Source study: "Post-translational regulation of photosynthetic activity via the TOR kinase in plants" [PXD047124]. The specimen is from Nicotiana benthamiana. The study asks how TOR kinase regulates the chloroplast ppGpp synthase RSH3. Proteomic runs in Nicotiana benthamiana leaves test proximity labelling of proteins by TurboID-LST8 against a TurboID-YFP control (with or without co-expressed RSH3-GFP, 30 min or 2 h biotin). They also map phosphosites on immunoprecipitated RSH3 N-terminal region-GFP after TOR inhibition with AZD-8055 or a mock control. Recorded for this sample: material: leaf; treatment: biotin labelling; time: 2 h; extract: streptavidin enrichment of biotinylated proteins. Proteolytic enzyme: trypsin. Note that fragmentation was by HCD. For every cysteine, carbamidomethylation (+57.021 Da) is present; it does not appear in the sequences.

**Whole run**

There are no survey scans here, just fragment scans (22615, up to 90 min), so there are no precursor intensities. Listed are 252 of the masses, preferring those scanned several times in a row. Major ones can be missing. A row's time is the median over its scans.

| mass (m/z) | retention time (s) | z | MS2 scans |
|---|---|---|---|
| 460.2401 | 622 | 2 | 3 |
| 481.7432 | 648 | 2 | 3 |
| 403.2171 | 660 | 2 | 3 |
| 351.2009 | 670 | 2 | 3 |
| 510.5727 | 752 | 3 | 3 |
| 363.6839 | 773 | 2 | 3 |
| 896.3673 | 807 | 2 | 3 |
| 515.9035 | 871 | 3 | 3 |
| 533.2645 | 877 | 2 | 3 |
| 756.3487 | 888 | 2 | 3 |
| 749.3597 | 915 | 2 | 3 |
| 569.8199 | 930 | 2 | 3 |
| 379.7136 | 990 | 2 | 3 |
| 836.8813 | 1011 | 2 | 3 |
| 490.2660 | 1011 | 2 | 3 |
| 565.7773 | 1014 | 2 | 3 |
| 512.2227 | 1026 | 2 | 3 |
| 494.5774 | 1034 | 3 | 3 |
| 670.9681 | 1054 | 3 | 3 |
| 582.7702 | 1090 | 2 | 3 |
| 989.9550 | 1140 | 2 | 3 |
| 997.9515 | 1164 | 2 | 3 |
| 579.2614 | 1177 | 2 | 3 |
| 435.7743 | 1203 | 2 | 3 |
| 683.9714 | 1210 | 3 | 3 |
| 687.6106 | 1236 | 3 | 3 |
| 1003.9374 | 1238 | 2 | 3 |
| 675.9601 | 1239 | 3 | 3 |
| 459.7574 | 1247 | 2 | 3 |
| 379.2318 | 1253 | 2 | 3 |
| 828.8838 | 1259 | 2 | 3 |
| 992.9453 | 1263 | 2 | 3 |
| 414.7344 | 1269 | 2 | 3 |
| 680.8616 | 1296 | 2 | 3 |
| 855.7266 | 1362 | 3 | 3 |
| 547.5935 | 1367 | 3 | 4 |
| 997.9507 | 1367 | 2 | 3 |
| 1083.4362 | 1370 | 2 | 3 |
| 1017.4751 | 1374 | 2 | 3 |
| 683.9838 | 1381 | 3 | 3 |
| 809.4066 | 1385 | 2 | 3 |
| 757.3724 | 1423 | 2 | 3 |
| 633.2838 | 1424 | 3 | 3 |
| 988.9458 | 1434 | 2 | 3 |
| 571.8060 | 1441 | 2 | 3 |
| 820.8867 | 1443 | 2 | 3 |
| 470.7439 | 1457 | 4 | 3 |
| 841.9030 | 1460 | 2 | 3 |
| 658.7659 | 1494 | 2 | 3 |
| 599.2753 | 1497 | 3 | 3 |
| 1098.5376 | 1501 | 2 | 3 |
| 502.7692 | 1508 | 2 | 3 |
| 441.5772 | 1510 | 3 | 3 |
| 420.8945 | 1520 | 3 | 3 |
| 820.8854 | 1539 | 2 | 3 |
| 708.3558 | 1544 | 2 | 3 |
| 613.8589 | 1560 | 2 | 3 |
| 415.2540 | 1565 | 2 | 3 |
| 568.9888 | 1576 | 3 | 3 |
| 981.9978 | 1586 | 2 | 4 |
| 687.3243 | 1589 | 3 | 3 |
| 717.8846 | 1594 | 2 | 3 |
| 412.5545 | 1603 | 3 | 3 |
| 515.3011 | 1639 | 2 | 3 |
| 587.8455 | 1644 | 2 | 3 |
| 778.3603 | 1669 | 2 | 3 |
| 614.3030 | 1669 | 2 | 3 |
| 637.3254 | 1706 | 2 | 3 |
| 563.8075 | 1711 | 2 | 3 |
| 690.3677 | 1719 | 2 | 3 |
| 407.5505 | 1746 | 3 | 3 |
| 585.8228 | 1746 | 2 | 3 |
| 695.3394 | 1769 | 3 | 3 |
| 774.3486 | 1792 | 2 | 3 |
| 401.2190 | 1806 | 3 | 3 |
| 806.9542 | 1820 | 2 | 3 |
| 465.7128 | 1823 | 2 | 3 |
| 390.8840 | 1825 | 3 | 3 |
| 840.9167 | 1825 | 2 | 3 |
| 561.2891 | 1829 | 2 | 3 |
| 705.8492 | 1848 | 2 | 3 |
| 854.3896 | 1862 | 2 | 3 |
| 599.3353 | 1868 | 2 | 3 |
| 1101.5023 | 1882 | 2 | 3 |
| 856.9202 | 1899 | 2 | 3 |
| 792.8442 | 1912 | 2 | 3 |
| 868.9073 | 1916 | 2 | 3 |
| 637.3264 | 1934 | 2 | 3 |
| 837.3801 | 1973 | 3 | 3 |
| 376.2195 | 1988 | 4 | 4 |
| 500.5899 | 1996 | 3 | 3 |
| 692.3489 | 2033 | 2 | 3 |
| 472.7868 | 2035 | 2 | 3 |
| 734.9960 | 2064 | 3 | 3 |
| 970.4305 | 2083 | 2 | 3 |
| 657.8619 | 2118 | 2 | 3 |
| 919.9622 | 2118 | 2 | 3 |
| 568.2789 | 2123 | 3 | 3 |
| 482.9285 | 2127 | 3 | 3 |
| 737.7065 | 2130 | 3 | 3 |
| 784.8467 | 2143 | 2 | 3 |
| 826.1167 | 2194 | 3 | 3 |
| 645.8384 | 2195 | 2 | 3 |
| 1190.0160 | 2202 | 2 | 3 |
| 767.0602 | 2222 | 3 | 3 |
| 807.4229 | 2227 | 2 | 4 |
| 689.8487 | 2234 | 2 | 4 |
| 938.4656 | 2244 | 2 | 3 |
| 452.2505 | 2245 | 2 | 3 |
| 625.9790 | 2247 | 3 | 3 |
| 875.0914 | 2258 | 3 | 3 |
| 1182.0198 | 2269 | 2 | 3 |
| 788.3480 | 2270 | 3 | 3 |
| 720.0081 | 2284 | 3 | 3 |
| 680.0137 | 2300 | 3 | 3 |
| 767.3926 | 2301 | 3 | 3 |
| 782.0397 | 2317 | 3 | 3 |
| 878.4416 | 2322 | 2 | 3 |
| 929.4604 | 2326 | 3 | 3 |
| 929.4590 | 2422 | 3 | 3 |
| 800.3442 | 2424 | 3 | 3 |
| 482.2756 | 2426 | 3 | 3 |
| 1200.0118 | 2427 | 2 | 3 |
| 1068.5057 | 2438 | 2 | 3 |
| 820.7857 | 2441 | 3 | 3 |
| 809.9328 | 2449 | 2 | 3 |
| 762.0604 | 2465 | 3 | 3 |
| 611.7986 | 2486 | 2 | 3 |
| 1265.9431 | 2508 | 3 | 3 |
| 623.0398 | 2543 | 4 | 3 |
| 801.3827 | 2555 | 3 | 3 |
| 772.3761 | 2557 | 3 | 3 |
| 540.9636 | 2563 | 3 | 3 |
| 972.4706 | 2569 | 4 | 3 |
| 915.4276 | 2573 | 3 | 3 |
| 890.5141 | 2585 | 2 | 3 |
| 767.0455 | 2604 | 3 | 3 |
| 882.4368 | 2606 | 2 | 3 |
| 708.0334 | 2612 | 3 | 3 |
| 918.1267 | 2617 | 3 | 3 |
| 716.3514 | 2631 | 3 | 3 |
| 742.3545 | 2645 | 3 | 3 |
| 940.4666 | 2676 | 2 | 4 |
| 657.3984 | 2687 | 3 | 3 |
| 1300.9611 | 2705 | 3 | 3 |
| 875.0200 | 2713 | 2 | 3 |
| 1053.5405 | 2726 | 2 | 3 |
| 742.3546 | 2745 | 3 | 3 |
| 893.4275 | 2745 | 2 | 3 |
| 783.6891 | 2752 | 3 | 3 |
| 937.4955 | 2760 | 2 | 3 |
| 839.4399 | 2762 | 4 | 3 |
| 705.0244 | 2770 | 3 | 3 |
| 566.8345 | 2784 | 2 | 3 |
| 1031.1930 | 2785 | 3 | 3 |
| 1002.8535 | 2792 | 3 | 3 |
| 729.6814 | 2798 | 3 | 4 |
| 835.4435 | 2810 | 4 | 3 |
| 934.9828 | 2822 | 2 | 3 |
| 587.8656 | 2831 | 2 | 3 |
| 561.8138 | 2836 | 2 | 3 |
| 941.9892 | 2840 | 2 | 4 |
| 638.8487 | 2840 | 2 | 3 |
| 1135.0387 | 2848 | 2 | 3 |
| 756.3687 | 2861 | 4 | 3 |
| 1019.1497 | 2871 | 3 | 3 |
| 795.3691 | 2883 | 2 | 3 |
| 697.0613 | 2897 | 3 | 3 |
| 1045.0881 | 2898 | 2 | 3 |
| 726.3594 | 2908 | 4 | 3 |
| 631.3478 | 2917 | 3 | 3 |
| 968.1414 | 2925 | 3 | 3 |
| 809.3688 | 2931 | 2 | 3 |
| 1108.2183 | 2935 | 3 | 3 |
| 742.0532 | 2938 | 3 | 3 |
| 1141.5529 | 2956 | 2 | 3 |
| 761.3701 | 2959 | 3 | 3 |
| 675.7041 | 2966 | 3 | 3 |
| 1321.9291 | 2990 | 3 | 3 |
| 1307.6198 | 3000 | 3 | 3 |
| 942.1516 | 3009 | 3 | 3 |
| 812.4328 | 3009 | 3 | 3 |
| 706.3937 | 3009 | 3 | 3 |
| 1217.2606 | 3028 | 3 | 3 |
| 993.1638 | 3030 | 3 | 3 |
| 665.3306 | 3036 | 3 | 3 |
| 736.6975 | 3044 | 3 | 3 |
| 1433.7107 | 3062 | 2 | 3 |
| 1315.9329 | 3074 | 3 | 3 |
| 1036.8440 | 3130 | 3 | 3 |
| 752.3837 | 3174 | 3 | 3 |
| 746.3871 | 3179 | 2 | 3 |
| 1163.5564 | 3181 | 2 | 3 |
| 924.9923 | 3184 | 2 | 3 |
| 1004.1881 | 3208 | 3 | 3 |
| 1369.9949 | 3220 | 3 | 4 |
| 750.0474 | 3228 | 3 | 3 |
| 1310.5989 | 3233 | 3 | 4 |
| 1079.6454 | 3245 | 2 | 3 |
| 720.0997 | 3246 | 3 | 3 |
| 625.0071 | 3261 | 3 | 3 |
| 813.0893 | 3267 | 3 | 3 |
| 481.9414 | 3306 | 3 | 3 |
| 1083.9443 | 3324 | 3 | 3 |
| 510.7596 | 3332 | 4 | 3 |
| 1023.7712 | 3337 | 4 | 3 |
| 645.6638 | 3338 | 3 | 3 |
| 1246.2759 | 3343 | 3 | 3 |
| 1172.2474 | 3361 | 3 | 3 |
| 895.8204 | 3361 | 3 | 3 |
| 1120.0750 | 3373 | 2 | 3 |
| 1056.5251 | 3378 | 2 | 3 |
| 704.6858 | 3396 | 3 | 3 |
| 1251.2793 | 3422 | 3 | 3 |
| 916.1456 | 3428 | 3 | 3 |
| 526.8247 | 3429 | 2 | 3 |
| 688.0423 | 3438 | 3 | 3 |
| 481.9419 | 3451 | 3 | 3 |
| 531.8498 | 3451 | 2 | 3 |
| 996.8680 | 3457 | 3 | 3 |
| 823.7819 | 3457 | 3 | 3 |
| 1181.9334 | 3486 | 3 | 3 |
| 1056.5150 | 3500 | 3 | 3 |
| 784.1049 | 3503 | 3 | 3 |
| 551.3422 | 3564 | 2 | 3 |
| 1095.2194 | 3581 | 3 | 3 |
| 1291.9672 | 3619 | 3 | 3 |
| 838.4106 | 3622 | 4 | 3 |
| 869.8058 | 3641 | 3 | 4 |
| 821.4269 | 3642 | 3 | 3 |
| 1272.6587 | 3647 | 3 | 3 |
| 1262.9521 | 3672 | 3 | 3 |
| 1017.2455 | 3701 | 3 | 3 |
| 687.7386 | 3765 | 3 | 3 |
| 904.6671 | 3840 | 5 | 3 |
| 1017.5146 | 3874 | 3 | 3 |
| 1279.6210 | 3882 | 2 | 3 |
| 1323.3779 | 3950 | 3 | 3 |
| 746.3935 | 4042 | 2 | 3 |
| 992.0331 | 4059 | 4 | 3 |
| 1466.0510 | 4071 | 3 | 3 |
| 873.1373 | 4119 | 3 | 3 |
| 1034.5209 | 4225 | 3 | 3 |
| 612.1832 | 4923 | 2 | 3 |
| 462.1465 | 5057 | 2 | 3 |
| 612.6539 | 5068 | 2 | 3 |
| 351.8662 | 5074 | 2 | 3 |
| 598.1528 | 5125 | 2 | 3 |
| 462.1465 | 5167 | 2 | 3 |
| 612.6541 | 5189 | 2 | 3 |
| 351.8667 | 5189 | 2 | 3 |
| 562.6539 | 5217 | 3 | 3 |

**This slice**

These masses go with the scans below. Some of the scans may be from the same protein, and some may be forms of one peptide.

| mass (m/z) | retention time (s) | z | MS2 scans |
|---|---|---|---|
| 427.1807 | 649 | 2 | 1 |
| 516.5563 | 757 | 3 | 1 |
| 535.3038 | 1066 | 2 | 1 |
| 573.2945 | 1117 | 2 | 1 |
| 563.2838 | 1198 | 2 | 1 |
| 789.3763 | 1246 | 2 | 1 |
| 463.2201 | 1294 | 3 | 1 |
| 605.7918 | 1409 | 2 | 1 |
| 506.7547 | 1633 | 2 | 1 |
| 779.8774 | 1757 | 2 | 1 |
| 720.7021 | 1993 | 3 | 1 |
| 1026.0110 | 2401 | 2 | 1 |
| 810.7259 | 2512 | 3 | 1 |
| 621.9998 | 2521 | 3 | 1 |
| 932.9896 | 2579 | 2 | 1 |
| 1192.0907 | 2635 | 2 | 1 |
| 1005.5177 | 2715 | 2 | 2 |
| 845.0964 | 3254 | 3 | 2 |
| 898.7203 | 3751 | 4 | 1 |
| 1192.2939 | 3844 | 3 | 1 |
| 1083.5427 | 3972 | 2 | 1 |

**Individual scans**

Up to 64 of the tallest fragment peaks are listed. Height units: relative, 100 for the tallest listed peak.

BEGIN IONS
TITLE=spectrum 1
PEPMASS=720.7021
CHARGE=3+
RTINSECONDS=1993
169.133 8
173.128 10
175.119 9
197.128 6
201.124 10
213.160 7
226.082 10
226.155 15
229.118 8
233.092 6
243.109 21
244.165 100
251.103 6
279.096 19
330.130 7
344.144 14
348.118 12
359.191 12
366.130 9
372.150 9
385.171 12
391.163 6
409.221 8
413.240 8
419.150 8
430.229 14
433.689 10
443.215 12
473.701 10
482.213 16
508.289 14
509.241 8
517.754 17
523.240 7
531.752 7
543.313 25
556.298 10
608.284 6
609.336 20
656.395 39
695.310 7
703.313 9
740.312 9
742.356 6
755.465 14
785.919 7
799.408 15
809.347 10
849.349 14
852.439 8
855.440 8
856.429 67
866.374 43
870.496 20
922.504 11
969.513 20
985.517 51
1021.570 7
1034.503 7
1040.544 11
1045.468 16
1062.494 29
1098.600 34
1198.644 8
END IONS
Leading candidate: NQEVHSNGPVLDDVLLADPK
Reliability: 0.99
From: a variant or close relative of glutamate synthase (ferredoxin) (LOC104241431, A0A1U7Y601, Nicotiana sylvestris)
Peak identities: internal PV-CO at 169.133, internal PV at 197.128, internal EV-CO at 201.124, internal VL at 213.160, b2-NH3 at 226.082, y2-H2O at 226.155, internal EV at 229.118, b2 at 243.109, y2 at 244.165, internal DDV at 330.130, internal LDD at 344.144, y3 at 359.191, b3 at 372.150, internal LLAD at 413.240, y4 at 430.229, b8 2+ at 433.689, internal VLDD at 443.215, b9-NH3 2+ at 473.701, b9 2+ at 482.213, b10-NH3 2+ at 523.240, b10 2+ at 531.752, y5 at 543.313, y6 at 656.395, b6 at 695.310, b13 2+ at 703.313, y7 at 755.465, b7 at 809.347, b8-NH3 at 849.349, b8 at 866.374, y8 at 870.496, y9 at 985.517, a10 at 1034.503, b10-NH3 at 1045.468, b10 at 1062.494, y10 at 1098.600

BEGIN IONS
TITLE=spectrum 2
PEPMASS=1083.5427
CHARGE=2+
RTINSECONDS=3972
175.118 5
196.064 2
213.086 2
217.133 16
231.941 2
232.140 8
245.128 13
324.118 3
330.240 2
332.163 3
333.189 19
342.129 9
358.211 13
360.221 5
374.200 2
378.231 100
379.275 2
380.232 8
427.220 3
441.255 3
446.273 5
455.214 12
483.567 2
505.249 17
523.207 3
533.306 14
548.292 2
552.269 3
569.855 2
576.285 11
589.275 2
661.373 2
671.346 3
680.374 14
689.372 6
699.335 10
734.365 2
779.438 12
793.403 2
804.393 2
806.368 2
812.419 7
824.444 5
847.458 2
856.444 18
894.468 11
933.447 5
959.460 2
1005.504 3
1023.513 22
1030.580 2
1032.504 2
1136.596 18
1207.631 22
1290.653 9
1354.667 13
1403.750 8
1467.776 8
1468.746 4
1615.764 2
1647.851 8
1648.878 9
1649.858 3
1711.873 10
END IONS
Leading candidate: [Gln->pyro-Glu]-QTELPFLM[Oxidation]AIEDVFSITGR
Reliability: 0.99
From: Elongation factor TuA, chloroplastic (TUFA, Q40450, Nicotiana sylvestris) (or a close relative)
Peak identities: y1 at 175.118, b2 at 213.086, internal PF-CO at 217.133, y2 at 232.140, internal PF at 245.128, b3-H2O at 324.118, internal LM[Oxidation]A at 332.163, y3 at 333.189, b3 at 342.129, internal LPF at 358.211, a4 at 427.220, y4 at 446.273, b4 at 455.214, internal PFLM[Oxidation] at 505.249, y5 at 533.306, b5 at 552.269, internal PFLM[Oxidation]A at 576.285, y6 at 680.374, internal PFLM[Oxidation]AI at 689.372, b6 at 699.335, y7 at 779.438, b7 at 812.419, y15-CH4SO 2+ at 824.444, y15 2+ at 856.444, y8 at 894.468, b8 at 959.460, y9-H2O at 1005.504, y9 at 1023.513, y10 at 1136.596, y11 at 1207.631, y12 at 1354.667, y13-CH4SO at 1403.750, b14-H2O at 1615.764, y15 at 1711.873

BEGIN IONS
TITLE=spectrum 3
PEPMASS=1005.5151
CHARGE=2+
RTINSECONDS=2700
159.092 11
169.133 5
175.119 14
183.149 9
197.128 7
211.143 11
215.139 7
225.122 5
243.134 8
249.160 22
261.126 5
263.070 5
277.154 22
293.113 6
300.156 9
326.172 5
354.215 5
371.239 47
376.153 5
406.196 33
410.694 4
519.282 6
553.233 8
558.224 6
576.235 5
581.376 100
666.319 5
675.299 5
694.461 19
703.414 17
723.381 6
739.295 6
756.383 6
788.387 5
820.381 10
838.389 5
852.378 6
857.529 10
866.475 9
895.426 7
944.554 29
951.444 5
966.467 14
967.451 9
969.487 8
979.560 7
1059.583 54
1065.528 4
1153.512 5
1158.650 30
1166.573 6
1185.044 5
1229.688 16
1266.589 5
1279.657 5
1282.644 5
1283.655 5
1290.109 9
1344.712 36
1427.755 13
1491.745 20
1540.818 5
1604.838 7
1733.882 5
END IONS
Leading candidate: IYELM[Oxidation]DAVDSYIPIPVR
Reliability: 0.99
From: Elongation factor TuA, chloroplastic (TUFA, Q40450, Nicotiana sylvestris)
Peak identities: internal PV-CO at 169.133, y1 at 175.119, internal IP-CO at 183.149, internal PV at 197.128, internal IP at 211.143, internal EL-CO at 215.139, internal EL-H2O at 225.122, internal EL at 243.134, a2 at 249.160, internal LM[Oxidation] at 261.126, internal M[Oxidation]D at 263.070, b2 at 277.154, internal YE at 293.113, y3-NH3 at 354.215, y3 at 371.239, internal LM[Oxidation]D at 376.153, b3 at 406.196, b4 at 519.282, internal YELM[Oxidation] at 553.233, y5 at 581.376, b5 at 666.319, y6 at 694.461, b7-CH4SO at 788.387, b7 at 852.378, y7 at 857.529, y8 at 944.554, b8 at 951.444, y9 at 1059.583, b10 at 1153.512, y10 at 1158.650, y11 at 1229.688, y12 at 1344.712, y13-CH4SO at 1427.755, y13 at 1491.745, y14 at 1604.838, y15 at 1733.882

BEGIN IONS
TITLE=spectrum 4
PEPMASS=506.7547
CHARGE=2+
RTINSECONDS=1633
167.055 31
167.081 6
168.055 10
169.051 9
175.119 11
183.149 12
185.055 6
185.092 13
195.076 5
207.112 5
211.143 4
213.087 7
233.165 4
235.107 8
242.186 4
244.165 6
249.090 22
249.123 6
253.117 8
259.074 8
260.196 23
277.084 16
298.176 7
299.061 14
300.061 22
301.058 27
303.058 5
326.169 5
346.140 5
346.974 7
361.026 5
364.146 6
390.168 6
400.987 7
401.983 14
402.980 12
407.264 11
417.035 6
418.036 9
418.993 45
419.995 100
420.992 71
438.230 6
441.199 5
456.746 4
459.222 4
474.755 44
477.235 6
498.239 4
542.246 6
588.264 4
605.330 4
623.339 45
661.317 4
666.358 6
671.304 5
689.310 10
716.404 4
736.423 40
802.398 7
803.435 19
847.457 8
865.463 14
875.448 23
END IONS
Leading candidate: M[Oxidation]ELDTFLK
Reliability: 0.99
From: ATP synthase subunit alpha (atp1, Q5M9V4, Nicotiana tabacum)
Peak identities: b2-CH4SO at 213.087, y2-H2O at 242.186, a2 at 249.090, b2-H2O at 259.074, y2 at 260.196, b2 at 277.084, b3-CH4SO at 326.169, b3 at 390.168, y3 at 407.264, b4-CH4SO at 441.199, prec-CH4SO 2+ at 474.755, internal LDTF at 477.235, prec-NH3 2+ at 498.239, b5-CH4SO at 542.246, y5-H2O at 605.330, y5 at 623.339, b6-CH4SO at 689.310, y6 at 736.423, b7-CH4SO at 802.398, y7-H2O at 847.457, y7 at 865.463

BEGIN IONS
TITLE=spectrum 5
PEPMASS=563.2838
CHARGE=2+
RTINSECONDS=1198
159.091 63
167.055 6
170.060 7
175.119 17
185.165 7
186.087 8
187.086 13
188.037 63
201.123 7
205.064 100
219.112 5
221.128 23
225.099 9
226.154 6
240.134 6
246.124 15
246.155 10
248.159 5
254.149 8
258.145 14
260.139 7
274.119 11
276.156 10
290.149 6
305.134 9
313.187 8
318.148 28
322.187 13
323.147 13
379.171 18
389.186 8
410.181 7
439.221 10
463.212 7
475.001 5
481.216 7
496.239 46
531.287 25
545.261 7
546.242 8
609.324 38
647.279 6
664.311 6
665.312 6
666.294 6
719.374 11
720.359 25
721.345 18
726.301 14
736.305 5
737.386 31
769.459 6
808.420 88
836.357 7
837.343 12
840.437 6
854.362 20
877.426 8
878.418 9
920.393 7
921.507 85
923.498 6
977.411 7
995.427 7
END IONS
Leading candidate: GM[Oxidation]LAQLGYEK
Reliability: 0.99
From: glutamate synthase (ferredoxin) (LOC104241431, A0A1U7Y601, Nicotiana sylvestris)
Peak identities: b2 at 205.064, b3-CH4SO at 254.149, y2-H2O at 258.145, y2 at 276.156, internal LAQ at 313.187, b3 at 318.148, b4 at 389.186, y3 at 439.221, y4 at 496.239, prec-CH4SO 2+ at 531.287, y5 at 609.324, y6-H2O at 719.374, y6-NH3 at 720.359, y6 at 737.386, y7 at 808.420, y8 at 921.507

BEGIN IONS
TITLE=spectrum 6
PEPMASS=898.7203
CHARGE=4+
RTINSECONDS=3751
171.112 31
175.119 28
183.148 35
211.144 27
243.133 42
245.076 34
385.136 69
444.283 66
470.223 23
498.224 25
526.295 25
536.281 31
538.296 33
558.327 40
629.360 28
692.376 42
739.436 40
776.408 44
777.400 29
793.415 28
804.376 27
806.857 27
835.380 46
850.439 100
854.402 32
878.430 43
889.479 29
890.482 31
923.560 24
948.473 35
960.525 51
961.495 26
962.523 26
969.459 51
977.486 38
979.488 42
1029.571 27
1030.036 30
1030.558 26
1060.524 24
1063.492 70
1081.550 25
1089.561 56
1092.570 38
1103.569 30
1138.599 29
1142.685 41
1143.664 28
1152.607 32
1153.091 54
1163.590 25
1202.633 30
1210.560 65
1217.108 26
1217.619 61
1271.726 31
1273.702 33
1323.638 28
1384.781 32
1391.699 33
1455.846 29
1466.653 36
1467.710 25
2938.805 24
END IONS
Leading candidate: ELLSSYEFPGDDIPIISGSALLALEALM[Oxidation]ANPSIK at M+1
Reliability: 0.90
From: Elongation factor TuA, chloroplastic (TUFA, Q40450, Nicotiana sylvestris)
Peak identities: b2 at 243.133, internal PGDD at 385.136, y4 at 444.283, internal PGDDI at 498.224, y10-H2O 2+ at 536.281, y5 at 558.327, y6 at 629.360, y7 at 776.408, b7-H2O at 804.376, y8 at 889.479, y8 13C at 890.482, y9 at 960.525, b8 at 969.459, y10 at 1089.561, y11 at 1202.633, y12 at 1273.702, b13 at 1466.653

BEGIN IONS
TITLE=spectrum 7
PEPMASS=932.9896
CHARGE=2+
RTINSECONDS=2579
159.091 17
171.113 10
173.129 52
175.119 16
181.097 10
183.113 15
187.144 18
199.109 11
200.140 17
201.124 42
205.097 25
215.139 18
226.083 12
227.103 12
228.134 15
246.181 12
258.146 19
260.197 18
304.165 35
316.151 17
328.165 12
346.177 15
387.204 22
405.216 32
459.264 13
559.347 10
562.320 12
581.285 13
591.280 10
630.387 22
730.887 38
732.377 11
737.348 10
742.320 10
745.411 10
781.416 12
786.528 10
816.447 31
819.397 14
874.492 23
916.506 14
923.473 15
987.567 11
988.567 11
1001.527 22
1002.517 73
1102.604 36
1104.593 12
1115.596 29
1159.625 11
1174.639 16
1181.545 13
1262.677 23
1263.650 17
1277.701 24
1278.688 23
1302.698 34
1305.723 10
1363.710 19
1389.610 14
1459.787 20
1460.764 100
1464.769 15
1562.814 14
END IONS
Leading candidate: FGVTPTFLAN[Deamidated]ADQLEIK
Reliability: 0.98
From: glutamate synthase (ferredoxin) (LOC104241431, A0A1U7Y601, Nicotiana sylvestris)
Peak identities: b2 at 205.097, internal GVT at 258.146, y2 at 260.197, b3 at 304.165, internal PTF-H2O at 328.165, internal PTF at 346.177, b4-H2O at 387.204, b4 at 405.216, internal PTFL at 459.264, y5 at 630.387, y13 2+ at 730.887, b7-H2O at 732.377, y6 at 745.411, y14 2+ at 781.416, y7 at 816.447, b9-H2O at 916.506, y9 at 1002.517, y10 at 1115.596, y11 at 1262.677, y12 at 1363.710, y13 at 1460.764

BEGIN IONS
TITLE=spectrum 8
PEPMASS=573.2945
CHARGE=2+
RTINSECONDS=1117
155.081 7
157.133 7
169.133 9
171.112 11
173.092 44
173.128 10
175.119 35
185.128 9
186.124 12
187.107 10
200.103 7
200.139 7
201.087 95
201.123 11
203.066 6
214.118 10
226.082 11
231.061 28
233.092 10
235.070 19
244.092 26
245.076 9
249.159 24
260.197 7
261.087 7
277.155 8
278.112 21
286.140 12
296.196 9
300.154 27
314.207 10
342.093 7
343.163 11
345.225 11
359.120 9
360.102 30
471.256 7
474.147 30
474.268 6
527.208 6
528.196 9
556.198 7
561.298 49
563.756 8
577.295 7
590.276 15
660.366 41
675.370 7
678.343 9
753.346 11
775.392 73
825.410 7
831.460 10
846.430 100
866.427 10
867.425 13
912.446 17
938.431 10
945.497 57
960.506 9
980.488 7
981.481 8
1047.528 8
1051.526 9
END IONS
Leading candidate: AEVADVSEAVR
Reliability: 0.99
From: Pyruvate kinase isozyme A, chloroplastic (Q40545, Nicotiana tabacum)
Peak identities: internal VA at 171.112, a2 at 173.092, y1 at 175.119, internal VS at 187.107, b2 at 201.087, internal VAD at 286.140, b3 at 300.154, y3 at 345.225, y4 at 474.268, y5 at 561.298, y6 at 660.366, y7 at 775.392, y8 at 846.430, y9 at 945.497

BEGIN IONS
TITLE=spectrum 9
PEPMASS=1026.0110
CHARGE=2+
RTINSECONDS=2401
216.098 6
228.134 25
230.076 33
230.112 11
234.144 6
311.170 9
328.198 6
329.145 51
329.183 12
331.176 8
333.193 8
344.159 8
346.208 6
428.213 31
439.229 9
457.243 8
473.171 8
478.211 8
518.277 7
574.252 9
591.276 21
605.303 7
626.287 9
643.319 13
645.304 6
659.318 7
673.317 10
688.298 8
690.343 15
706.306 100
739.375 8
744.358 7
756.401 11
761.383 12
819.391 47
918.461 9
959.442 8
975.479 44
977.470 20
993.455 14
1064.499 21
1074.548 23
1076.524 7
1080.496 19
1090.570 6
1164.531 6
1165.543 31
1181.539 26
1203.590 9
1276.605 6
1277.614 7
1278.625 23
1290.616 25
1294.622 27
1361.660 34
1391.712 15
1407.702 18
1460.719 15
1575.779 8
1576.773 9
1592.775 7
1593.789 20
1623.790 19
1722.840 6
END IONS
Leading candidate: DNVVYVASEVGVLPMDESK
Reliability: 0.90
From: glutamate synthase (ferredoxin) (LOC104241431, A0A1U7Y601, Nicotiana sylvestris)
Peak identities: b2 at 230.076, y2 at 234.144, b3 at 329.145, b4 at 428.213, internal PMDE at 473.171, y4 at 478.211, b5-NH3 at 574.252, b5 at 591.276, b6-NH3 at 673.317, y6-H2O at 688.298, b6 at 690.343, y6 at 706.306, b7-NH3 at 744.358, b7 at 761.383, y7 at 819.391, y8 at 918.461, b9-H2O at 959.442, y9 at 975.479, y10 at 1074.548, b10 at 1076.524, y11 at 1203.590, y12 at 1290.616, y13 at 1361.660, y14 at 1460.719, y15 at 1623.790

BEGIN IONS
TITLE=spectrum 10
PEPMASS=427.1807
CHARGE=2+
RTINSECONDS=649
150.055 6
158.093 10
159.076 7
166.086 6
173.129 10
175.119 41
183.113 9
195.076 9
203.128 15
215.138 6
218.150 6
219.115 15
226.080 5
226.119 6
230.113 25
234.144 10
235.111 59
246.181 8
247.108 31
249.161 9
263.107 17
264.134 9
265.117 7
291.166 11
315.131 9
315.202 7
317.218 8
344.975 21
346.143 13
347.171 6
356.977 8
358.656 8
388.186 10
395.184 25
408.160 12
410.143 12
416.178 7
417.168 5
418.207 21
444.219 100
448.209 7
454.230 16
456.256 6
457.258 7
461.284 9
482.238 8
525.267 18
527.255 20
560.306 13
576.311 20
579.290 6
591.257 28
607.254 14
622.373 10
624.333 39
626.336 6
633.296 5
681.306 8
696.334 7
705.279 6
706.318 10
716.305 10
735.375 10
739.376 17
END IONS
Leading candidate: M[Oxidation]VM[Dioxidation]PGDR
Reliability: 0.90
From: Elongation factor TuA, chloroplastic (TUFA, Q40450, Nicotiana sylvestris) (or a close relative)
Peak identities: y1-NH3 at 158.093, y1 at 175.119, b2-CH4SO at 183.113, a2 at 219.115, b2 at 247.108, b3-CH4SO at 346.143, y3 at 347.171, prec-CH4SO 2+ at 395.184, b3 at 410.143, y4 at 444.219, y5 at 607.254, y6 at 706.318

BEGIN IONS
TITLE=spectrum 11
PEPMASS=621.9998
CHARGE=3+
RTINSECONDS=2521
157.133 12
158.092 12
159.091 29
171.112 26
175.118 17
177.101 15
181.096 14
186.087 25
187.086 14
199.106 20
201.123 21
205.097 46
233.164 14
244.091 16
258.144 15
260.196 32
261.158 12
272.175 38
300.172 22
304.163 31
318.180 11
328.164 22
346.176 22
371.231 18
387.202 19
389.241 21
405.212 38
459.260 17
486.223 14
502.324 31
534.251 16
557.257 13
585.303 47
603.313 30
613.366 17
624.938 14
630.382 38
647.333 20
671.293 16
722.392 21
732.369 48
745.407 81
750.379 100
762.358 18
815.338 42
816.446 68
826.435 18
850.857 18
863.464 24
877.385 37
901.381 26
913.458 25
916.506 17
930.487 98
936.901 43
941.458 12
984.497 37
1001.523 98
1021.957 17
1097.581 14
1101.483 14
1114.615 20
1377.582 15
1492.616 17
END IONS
Relative to scan 7, the neutral mass is about 0.99 Da lighter. Shared peaks include that scan's b2, b3, b4, y2, y5, y6 and y7. Shifted by that mass: scan 7's y9 to 1001.523, y10 to 1114.615.
Leading candidate: FGVTPTFLANADQLEIK
Reliability: 0.99
From: glutamate synthase (ferredoxin) (LOC104241431, A0A1U7Y601, Nicotiana sylvestris)
Peak identities: internal AN-CO at 158.092, internal TP-CO at 171.112, a2 at 177.101, internal TP-H2O at 181.096, internal AN at 186.087, b2-H2O at 187.086, internal TP at 199.106, internal VT at 201.123, b2 at 205.097, internal FL-CO at 233.164, internal DQ at 244.091, internal GVT at 258.144, y2 at 260.196, internal FL at 261.158, b3 at 304.163, internal PTF-H2O at 328.164, internal PTF at 346.176, y3-H2O at 371.231, b4-H2O at 387.202, y3 at 389.241, b4 at 405.212, internal PTFL at 459.260, y4 at 502.324, b6-H2O at 585.303, b6 at 603.313, y5 at 630.382, b7-H2O at 732.369, y6 at 745.407, b7 at 750.379, y7 at 816.446, b8 at 863.464, y8-NH3 at 913.458, y8 at 930.487, y9-NH3 at 984.497, y9 at 1001.523, y10-NH3 at 1097.581, y10 at 1114.615

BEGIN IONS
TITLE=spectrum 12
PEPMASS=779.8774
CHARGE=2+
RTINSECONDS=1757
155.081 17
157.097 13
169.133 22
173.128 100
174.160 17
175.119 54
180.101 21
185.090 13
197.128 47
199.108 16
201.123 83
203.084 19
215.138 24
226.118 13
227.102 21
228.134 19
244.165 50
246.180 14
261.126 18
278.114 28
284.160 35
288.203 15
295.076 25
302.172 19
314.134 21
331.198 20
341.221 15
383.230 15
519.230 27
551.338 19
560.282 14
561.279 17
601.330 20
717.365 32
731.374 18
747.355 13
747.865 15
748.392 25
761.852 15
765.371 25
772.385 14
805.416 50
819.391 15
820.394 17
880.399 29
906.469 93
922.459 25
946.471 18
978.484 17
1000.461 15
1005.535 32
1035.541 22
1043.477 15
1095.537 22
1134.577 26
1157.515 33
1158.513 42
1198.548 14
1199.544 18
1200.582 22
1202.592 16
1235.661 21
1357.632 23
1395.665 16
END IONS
Leading candidate: TVTVNYDGFAEDVK at M+1
Reliability: 0.99
From: Pyruvate kinase isozyme A, chloroplastic (Q40545, Nicotiana tabacum)
Peak identities: a2 at 173.128, b2 at 201.123, y2 at 246.180, b3-H2O at 284.160, b3 at 302.172, b4-H2O at 383.230, y5 at 561.279, y7-H2O at 747.355, y7 at 765.371, y8 at 880.399, y9 at 1043.477, y10 at 1157.515, y10 13C at 1158.513, y12 at 1357.632

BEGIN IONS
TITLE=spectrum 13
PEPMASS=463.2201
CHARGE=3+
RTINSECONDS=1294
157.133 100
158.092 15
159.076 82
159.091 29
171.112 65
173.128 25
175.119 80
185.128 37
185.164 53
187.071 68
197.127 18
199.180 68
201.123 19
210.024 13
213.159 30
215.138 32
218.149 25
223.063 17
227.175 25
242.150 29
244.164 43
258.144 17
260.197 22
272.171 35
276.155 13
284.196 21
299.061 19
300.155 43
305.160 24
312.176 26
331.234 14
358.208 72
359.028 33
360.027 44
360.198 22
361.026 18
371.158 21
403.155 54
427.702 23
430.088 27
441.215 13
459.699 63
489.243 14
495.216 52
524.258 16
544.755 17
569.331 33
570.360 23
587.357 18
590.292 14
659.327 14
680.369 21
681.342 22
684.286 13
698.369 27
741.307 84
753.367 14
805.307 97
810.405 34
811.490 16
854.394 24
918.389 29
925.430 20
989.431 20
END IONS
Leading candidate: DALVALGCM[Oxidation]EHR
Reliability: 0.99
From: glutamate synthase (ferredoxin) (LOC104241431, A0A1U7Y601, Nicotiana sylvestris)
Peak identities: y1-NH3 at 158.092, a2 at 159.076, y1 at 175.119, b2 at 187.071, internal ALG at 242.150, internal ALV at 284.196, b3 at 300.155, y2 at 312.176, y6-CH4SO 2+ at 371.158, y6 2+ at 403.155, y7-CH4SO 2+ at 427.702, y3 at 441.215, y7 2+ at 459.699, y8 2+ at 495.216, y4-CH4SO at 524.258, y9 2+ at 544.755, y5-CH4SO at 684.286, y6-CH4SO at 741.307, y6 at 805.307, y7-CH4SO at 854.394, y7 at 918.389, y8-CH4SO at 925.430, y8 at 989.431

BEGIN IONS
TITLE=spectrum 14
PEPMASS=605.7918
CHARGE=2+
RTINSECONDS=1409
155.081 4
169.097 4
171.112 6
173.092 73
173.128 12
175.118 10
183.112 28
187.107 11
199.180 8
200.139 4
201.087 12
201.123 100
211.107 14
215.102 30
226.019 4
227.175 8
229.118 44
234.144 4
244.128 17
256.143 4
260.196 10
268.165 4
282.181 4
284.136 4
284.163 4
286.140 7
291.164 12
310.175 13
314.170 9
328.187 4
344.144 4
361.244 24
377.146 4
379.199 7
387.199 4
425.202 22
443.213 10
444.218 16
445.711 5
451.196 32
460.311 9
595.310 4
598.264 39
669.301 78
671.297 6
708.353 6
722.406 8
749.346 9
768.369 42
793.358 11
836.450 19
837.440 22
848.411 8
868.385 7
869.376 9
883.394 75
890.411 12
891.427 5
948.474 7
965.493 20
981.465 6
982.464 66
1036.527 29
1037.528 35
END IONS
Leading candidate: EVVDVAFCGSK
Reliability: 0.99
From: glutamate synthase (ferredoxin) (LOC104241431, A0A1U7Y601, Nicotiana sylvestris)
Peak identities: internal VA at 171.112, internal VD-CO at 187.107, a2 at 201.123, b2-H2O at 211.107, internal VD at 215.102, b2 at 229.118, y2 at 234.144, internal DVA at 286.140, y3 at 291.164, b3-H2O at 310.175, internal VVD at 314.170, b3 at 328.187, b4-H2O at 425.202, b4 at 443.213, y4 at 451.196, b6-H2O at 595.310, y5 at 598.264, y6 at 669.301, y7 at 768.369, y8 at 883.394, y9 at 982.464
Probable co-eluting peptide: TAAENDFVTLK (2+), giving b2 at 173.092, b3 at 244.128, y2 at 260.196, y3 at 361.244, y4 at 460.311, y6 at 722.406, y7 at 836.450, y8 at 965.493, y9 at 1036.527

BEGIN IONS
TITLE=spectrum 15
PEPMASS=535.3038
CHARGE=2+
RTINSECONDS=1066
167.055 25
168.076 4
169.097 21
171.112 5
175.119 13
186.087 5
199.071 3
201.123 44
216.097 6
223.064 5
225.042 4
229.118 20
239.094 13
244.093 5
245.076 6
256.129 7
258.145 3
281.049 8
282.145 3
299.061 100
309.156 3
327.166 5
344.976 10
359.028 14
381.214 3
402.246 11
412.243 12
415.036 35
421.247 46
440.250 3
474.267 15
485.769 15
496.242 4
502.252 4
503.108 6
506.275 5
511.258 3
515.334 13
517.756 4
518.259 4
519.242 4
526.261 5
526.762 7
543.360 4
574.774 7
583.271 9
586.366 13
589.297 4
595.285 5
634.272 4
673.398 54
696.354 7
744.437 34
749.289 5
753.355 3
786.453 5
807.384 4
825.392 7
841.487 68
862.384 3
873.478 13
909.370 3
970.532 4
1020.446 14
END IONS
Leading candidate: VEPASAIVQR
Reliability: 0.99
From: glutamate synthase (ferredoxin) (LOC104241431, A0A1U7Y601, Nicotiana sylvestris)
Peak identities: internal PA at 169.097, y1 at 175.119, a2 at 201.123, b2 at 229.118, internal PAS at 256.129, internal PASA at 327.166, y3 at 402.246, y8-H2O 2+ at 412.243, y8 2+ at 421.247, internal PASAI at 440.250, y9 2+ at 485.769, y4 at 515.334, y5 at 586.366, y6 at 673.398, y7 at 744.437, y8 at 841.487, y9 at 970.532

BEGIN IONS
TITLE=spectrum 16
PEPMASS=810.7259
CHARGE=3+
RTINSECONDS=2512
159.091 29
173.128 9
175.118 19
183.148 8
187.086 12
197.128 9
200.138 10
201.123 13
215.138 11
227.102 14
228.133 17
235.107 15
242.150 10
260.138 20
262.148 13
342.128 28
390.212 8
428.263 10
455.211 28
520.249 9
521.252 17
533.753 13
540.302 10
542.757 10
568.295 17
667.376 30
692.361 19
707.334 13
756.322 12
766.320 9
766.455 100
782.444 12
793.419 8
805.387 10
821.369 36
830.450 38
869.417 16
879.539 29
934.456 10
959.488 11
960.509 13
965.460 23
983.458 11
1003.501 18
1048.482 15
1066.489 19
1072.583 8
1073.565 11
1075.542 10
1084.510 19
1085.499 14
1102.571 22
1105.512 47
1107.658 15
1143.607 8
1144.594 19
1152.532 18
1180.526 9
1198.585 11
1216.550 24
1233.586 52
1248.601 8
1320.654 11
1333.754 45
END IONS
Leading candidate: FLGHN[Deamidated]GEINTIQGNLNWMQSR
Reliability: 0.90
From: glutamate synthase (ferredoxin) (LOC104241431, A0A1U7Y601, Nicotiana sylvestris)
Peak identities: Imm-W at 159.091, y1 at 175.118, y2 at 262.148, y3 at 390.212, y4 at 521.252, b10-H2O 2+ at 533.753, b10 2+ at 542.757, y5 at 707.334, b7 at 756.322, b15 2+ at 805.387, y6 at 821.369, b8 at 869.417, y7 at 934.456, b9-H2O at 965.460, b9 at 983.458, y8 at 1048.482, b10-H2O at 1066.489, b10 at 1084.510, y19 2+ at 1085.499, y9 at 1105.512, y10-NH3 at 1216.550, y10 at 1233.586

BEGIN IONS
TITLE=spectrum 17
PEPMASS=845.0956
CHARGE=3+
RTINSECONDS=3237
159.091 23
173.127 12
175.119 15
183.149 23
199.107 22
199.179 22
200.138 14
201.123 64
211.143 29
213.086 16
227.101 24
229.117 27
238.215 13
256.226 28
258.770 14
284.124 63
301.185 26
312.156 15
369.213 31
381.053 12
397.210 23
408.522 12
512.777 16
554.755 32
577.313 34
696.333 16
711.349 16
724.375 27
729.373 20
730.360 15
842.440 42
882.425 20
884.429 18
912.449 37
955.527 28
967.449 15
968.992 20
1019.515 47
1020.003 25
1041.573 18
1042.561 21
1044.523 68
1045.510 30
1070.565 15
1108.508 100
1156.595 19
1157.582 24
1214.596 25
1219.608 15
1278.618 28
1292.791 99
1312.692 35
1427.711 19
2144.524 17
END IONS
Leading candidate: HLDLSYILSNVGLPEWSSSM[Oxidation]IR
Reliability: 0.45
Not ruled out: HLDLSYLLSNVGLPEWSSSM[Oxidation]IR (0.45)
The I/L forms fit the peaks equally well.
From: glutamate synthase (ferredoxin) (LOC104241431, A0A1U7Y601, Nicotiana sylvestris)
Peak identities for the leading candidate: Imm-W at 159.091, y1 at 175.119, internal GLPE at 397.210, b9-H2O 2+ at 512.777, y9 2+ at 554.755, y6 at 696.333, b6-H2O at 711.349, b7 at 842.440, y7 at 882.425, b8 at 955.527, y18-NH3 2+ at 1019.515, b9 at 1042.561, y9 at 1108.508, b10 at 1156.595, y11 at 1278.618, b12 at 1312.692

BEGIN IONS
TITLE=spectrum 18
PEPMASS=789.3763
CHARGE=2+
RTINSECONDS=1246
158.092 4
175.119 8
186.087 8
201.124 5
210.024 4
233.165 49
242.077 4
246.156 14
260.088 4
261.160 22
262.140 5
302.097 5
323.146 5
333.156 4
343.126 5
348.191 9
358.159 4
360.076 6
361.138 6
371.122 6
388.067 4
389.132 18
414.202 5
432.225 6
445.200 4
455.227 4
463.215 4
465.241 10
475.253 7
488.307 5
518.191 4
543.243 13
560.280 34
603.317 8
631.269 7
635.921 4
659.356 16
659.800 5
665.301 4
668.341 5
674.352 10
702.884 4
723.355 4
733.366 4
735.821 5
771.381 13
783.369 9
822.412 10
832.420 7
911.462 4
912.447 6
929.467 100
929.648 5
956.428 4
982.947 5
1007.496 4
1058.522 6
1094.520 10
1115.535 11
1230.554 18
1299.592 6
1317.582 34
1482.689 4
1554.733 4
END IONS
Leading candidate: FLSDGQ[Deamidated]PGTAQNVDK
Reliability: 0.99
From: Peroxisomal membrane protein 11C (LOC104211187, A0A1U7UQX1, Nicotiana sylvestris)
Peak identities: internal LS at 201.124, a2 at 233.165, internal SDG-H2O at 242.077, internal SDG at 260.088, b2 at 261.160, y2 at 262.140, internal DGQ[Deamidated] at 302.097, b3 at 348.191, internal SDGQ[Deamidated] at 389.132, b4-H2O at 445.200, internal PGTAQ at 455.227, b4 at 463.215, y9 2+ at 465.241, y4 at 475.253, y5 at 603.317, b6-H2O at 631.269, y6 at 674.352, y8 at 832.420, y9-H2O at 911.462, y9-NH3 at 912.447, y9 at 929.467, y10 at 1058.522, y11 at 1115.535, y12 at 1230.554, b13-NH3 at 1299.592, y13 at 1317.582

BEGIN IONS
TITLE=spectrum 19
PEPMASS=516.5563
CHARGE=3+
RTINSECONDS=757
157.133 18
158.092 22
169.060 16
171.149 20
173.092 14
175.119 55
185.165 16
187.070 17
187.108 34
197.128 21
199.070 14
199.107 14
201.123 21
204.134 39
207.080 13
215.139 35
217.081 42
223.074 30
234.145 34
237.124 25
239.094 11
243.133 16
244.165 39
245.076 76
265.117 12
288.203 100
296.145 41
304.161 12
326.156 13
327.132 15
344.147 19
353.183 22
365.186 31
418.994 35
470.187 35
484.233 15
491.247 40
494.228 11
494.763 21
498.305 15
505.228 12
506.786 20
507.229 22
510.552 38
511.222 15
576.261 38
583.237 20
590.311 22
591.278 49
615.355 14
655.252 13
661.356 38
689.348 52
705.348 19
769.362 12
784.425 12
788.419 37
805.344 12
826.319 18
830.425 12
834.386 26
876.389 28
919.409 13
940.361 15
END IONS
Leading candidate: QGGEYHGNNPEMSK
Reliability: 0.90
From: glutamate synthase (ferredoxin) (LOC104241431, A0A1U7Y601, Nicotiana sylvestris)
Peak identities: a2 at 158.092, b2-NH3 at 169.060, y2 at 234.145, y5 2+ at 296.145, y3 at 365.186, b9-H2O 2+ at 470.187, y4 at 494.228, y9 2+ at 507.229, prec-H2O 3+ at 510.552, b11-H2O 2+ at 583.237, y5 at 591.278, b6-NH3 at 655.252, b8-NH3 at 826.319, y8 at 876.389, b9-NH3 at 940.361

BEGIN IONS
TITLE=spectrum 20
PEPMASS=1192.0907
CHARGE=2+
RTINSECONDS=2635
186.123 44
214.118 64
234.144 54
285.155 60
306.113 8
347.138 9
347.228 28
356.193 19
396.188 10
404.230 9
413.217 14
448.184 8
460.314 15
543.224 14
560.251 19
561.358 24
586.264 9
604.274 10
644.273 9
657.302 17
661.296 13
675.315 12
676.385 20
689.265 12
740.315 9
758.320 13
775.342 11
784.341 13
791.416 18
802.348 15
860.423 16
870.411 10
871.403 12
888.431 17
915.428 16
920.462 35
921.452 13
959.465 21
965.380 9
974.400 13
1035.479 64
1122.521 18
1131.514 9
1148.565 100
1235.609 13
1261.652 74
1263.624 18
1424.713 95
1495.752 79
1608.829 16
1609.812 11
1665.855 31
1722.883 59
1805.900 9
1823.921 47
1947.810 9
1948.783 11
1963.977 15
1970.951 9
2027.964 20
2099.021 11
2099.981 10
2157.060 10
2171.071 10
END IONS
Leading candidate: NVAAGM[Oxidation]TGGLAYILDEDDTLISK
Reliability: 0.99
From: glutamate synthase (ferredoxin) (LOC104241431, A0A1U7Y601, Nicotiana sylvestris)
Peak identities: a2 at 186.123, b2 at 214.118, y2 at 234.144, b3 at 285.155, internal GM[Oxidation]T at 306.113, internal AAGM[Oxidation] at 347.138, y3 at 347.228, b4 at 356.193, b5-NH3 at 396.188, b5 at 413.217, y4 at 460.314, b6-NH3 at 543.224, b6 at 560.251, y5 at 561.358, b7-NH3 at 644.273, b7 at 661.296, y6 at 676.385, b9-NH3 at 758.320, b9 at 775.342, y7 at 791.416, a10 at 860.423, b10-H2O at 870.411, b10-NH3 at 871.403, b10 at 888.431, y8 at 920.462, b11 at 959.465, y9 at 1035.479, b12 at 1122.521, y10 at 1148.565, b13 at 1235.609, y11 at 1261.652, y12 at 1424.713, y13 at 1495.752, y14 at 1608.829, y15 at 1665.855, y16 at 1722.883, y17-H2O at 1805.900, y17 at 1823.921, y19-CH4SO at 1963.977, y18 at 1970.951, y19 at 2027.964, y20 at 2099.021

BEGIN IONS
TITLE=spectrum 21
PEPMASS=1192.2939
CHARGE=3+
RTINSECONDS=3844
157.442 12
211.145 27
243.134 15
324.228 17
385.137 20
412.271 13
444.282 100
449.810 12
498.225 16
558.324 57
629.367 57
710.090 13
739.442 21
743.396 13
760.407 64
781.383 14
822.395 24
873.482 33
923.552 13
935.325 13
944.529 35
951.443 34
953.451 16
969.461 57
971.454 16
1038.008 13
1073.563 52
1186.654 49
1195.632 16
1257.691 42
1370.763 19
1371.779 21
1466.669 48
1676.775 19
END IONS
Leading candidate: ELLSSYEFPGDDIPIISGSALLALEALMANPSIK
Reliability: 0.90
From: Elongation factor TuA, chloroplastic (TUFA, Q40450, Nicotiana sylvestris)
Peak identities: internal IP at 211.145, b2 at 243.134, internal IPI at 324.228, internal PGDD at 385.137, y4 at 444.282, y5 at 558.324, y6 at 629.367, y7 at 760.407, b7 at 822.395, y8 at 873.482, y9 at 944.529, b8-H2O at 951.443, b8 at 969.461, y10 at 1073.563, y11 at 1186.654, y12 at 1257.691, y13 at 1370.763, b13 at 1466.669, b15 at 1676.775

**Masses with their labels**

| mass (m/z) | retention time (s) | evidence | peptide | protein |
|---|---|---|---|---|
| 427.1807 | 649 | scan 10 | M[Oxidation]VM[Dioxidation]PGDR | TUFA (or a close relative) |
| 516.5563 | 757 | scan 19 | QGGEYHGNNPEMSK | glutamate synthase (ferredoxin) (A0A1U7Y601) |
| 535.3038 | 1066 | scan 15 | VEPASAIVQR | glutamate synthase (ferredoxin) (A0A1U7Y601) |
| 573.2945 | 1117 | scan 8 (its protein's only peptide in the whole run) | AEVADVSEAVR | Pyruvate kinase isozyme A, chloroplastic (Q40545) (rests on one peptide) |
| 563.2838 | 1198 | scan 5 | GM[Oxidation]LAQLGYEK | glutamate synthase (ferredoxin) (A0A1U7Y601) |
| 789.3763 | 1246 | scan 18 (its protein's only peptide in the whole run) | FLSDGQ[Deamidated]PGTAQNVDK | Peroxisomal membrane protein 11C (A0A1U7UQX1) (rests on one peptide) |
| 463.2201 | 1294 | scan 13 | DALVALGCM[Oxidation]EHR | glutamate synthase (ferredoxin) (A0A1U7Y601) |
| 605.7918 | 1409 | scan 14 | EVVDVAFCGSK | glutamate synthase (ferredoxin) (A0A1U7Y601) |
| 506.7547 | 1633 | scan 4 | M[Oxidation]ELDTFLK | atp1 |
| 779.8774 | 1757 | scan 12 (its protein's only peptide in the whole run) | TVTVNYDGFAEDVK at M+1 | Pyruvate kinase isozyme A, chloroplastic (Q40545) (rests on one peptide) |
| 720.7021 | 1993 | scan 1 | NQEVHSNGPVLDDVLLADPK | a variant or close relative of glutamate synthase (ferredoxin) (A0A1U7Y601) |
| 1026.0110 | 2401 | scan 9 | DNVVYVASEVGVLPMDESK | glutamate synthase (ferredoxin) (A0A1U7Y601) |
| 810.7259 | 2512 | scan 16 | FLGHN[Deamidated]GEINTIQGNLNWMQSR | glutamate synthase (ferredoxin) (A0A1U7Y601) |
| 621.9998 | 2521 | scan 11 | FGVTPTFLANADQLEIK | glutamate synthase (ferredoxin) (A0A1U7Y601) |
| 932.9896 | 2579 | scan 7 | FGVTPTFLAN[Deamidated]ADQLEIK | glutamate synthase (ferredoxin) (A0A1U7Y601) |
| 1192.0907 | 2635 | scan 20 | NVAAGM[Oxidation]TGGLAYILDEDDTLISK | glutamate synthase (ferredoxin) (A0A1U7Y601) |
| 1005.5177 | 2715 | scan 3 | IYELM[Oxidation]DAVDSYIPIPVR | TUFA |
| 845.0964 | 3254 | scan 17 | HLDLSYILSNVGLPEWSSSM[Oxidation]IR (I or L uncertain) | glutamate synthase (ferredoxin) (A0A1U7Y601) |
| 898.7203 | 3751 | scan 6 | ELLSSYEFPGDDIPIISGSALLALEALM[Oxidation]ANPSIK at M+1 | TUFA |
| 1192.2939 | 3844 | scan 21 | ELLSSYEFPGDDIPIISGSALLALEALMANPSIK | TUFA |
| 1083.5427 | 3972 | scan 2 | [Gln->pyro-Glu]-QTELPFLM[Oxidation]AIEDVFSITGR | TUFA (or a close relative) |

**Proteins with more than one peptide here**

- Scans 1, 5, 7, 9, 11, 13, 14, 15, 16, 17, 19 and 20: 11 peptides of glutamate synthase (ferredoxin) (LOC104241431, A0A1U7Y601, Nicotiana sylvestris) or of its close relatives.
- Scans 2, 3, 6, 10 and 21: 4 peptides of Elongation factor TuA, chloroplastic (TUFA, Q40450, Nicotiana sylvestris). These scans cover residues 225-258, 268-303 and 434-440 of its 478 residues. 2 of the peptides could also come from a close relative.
- Scans 8 and 12: 2 peptides of Pyruvate kinase isozyme A, chloroplastic (Q40545, Nicotiana tabacum). These scans cover residues 218-231 and 414-424 of its 593 residues.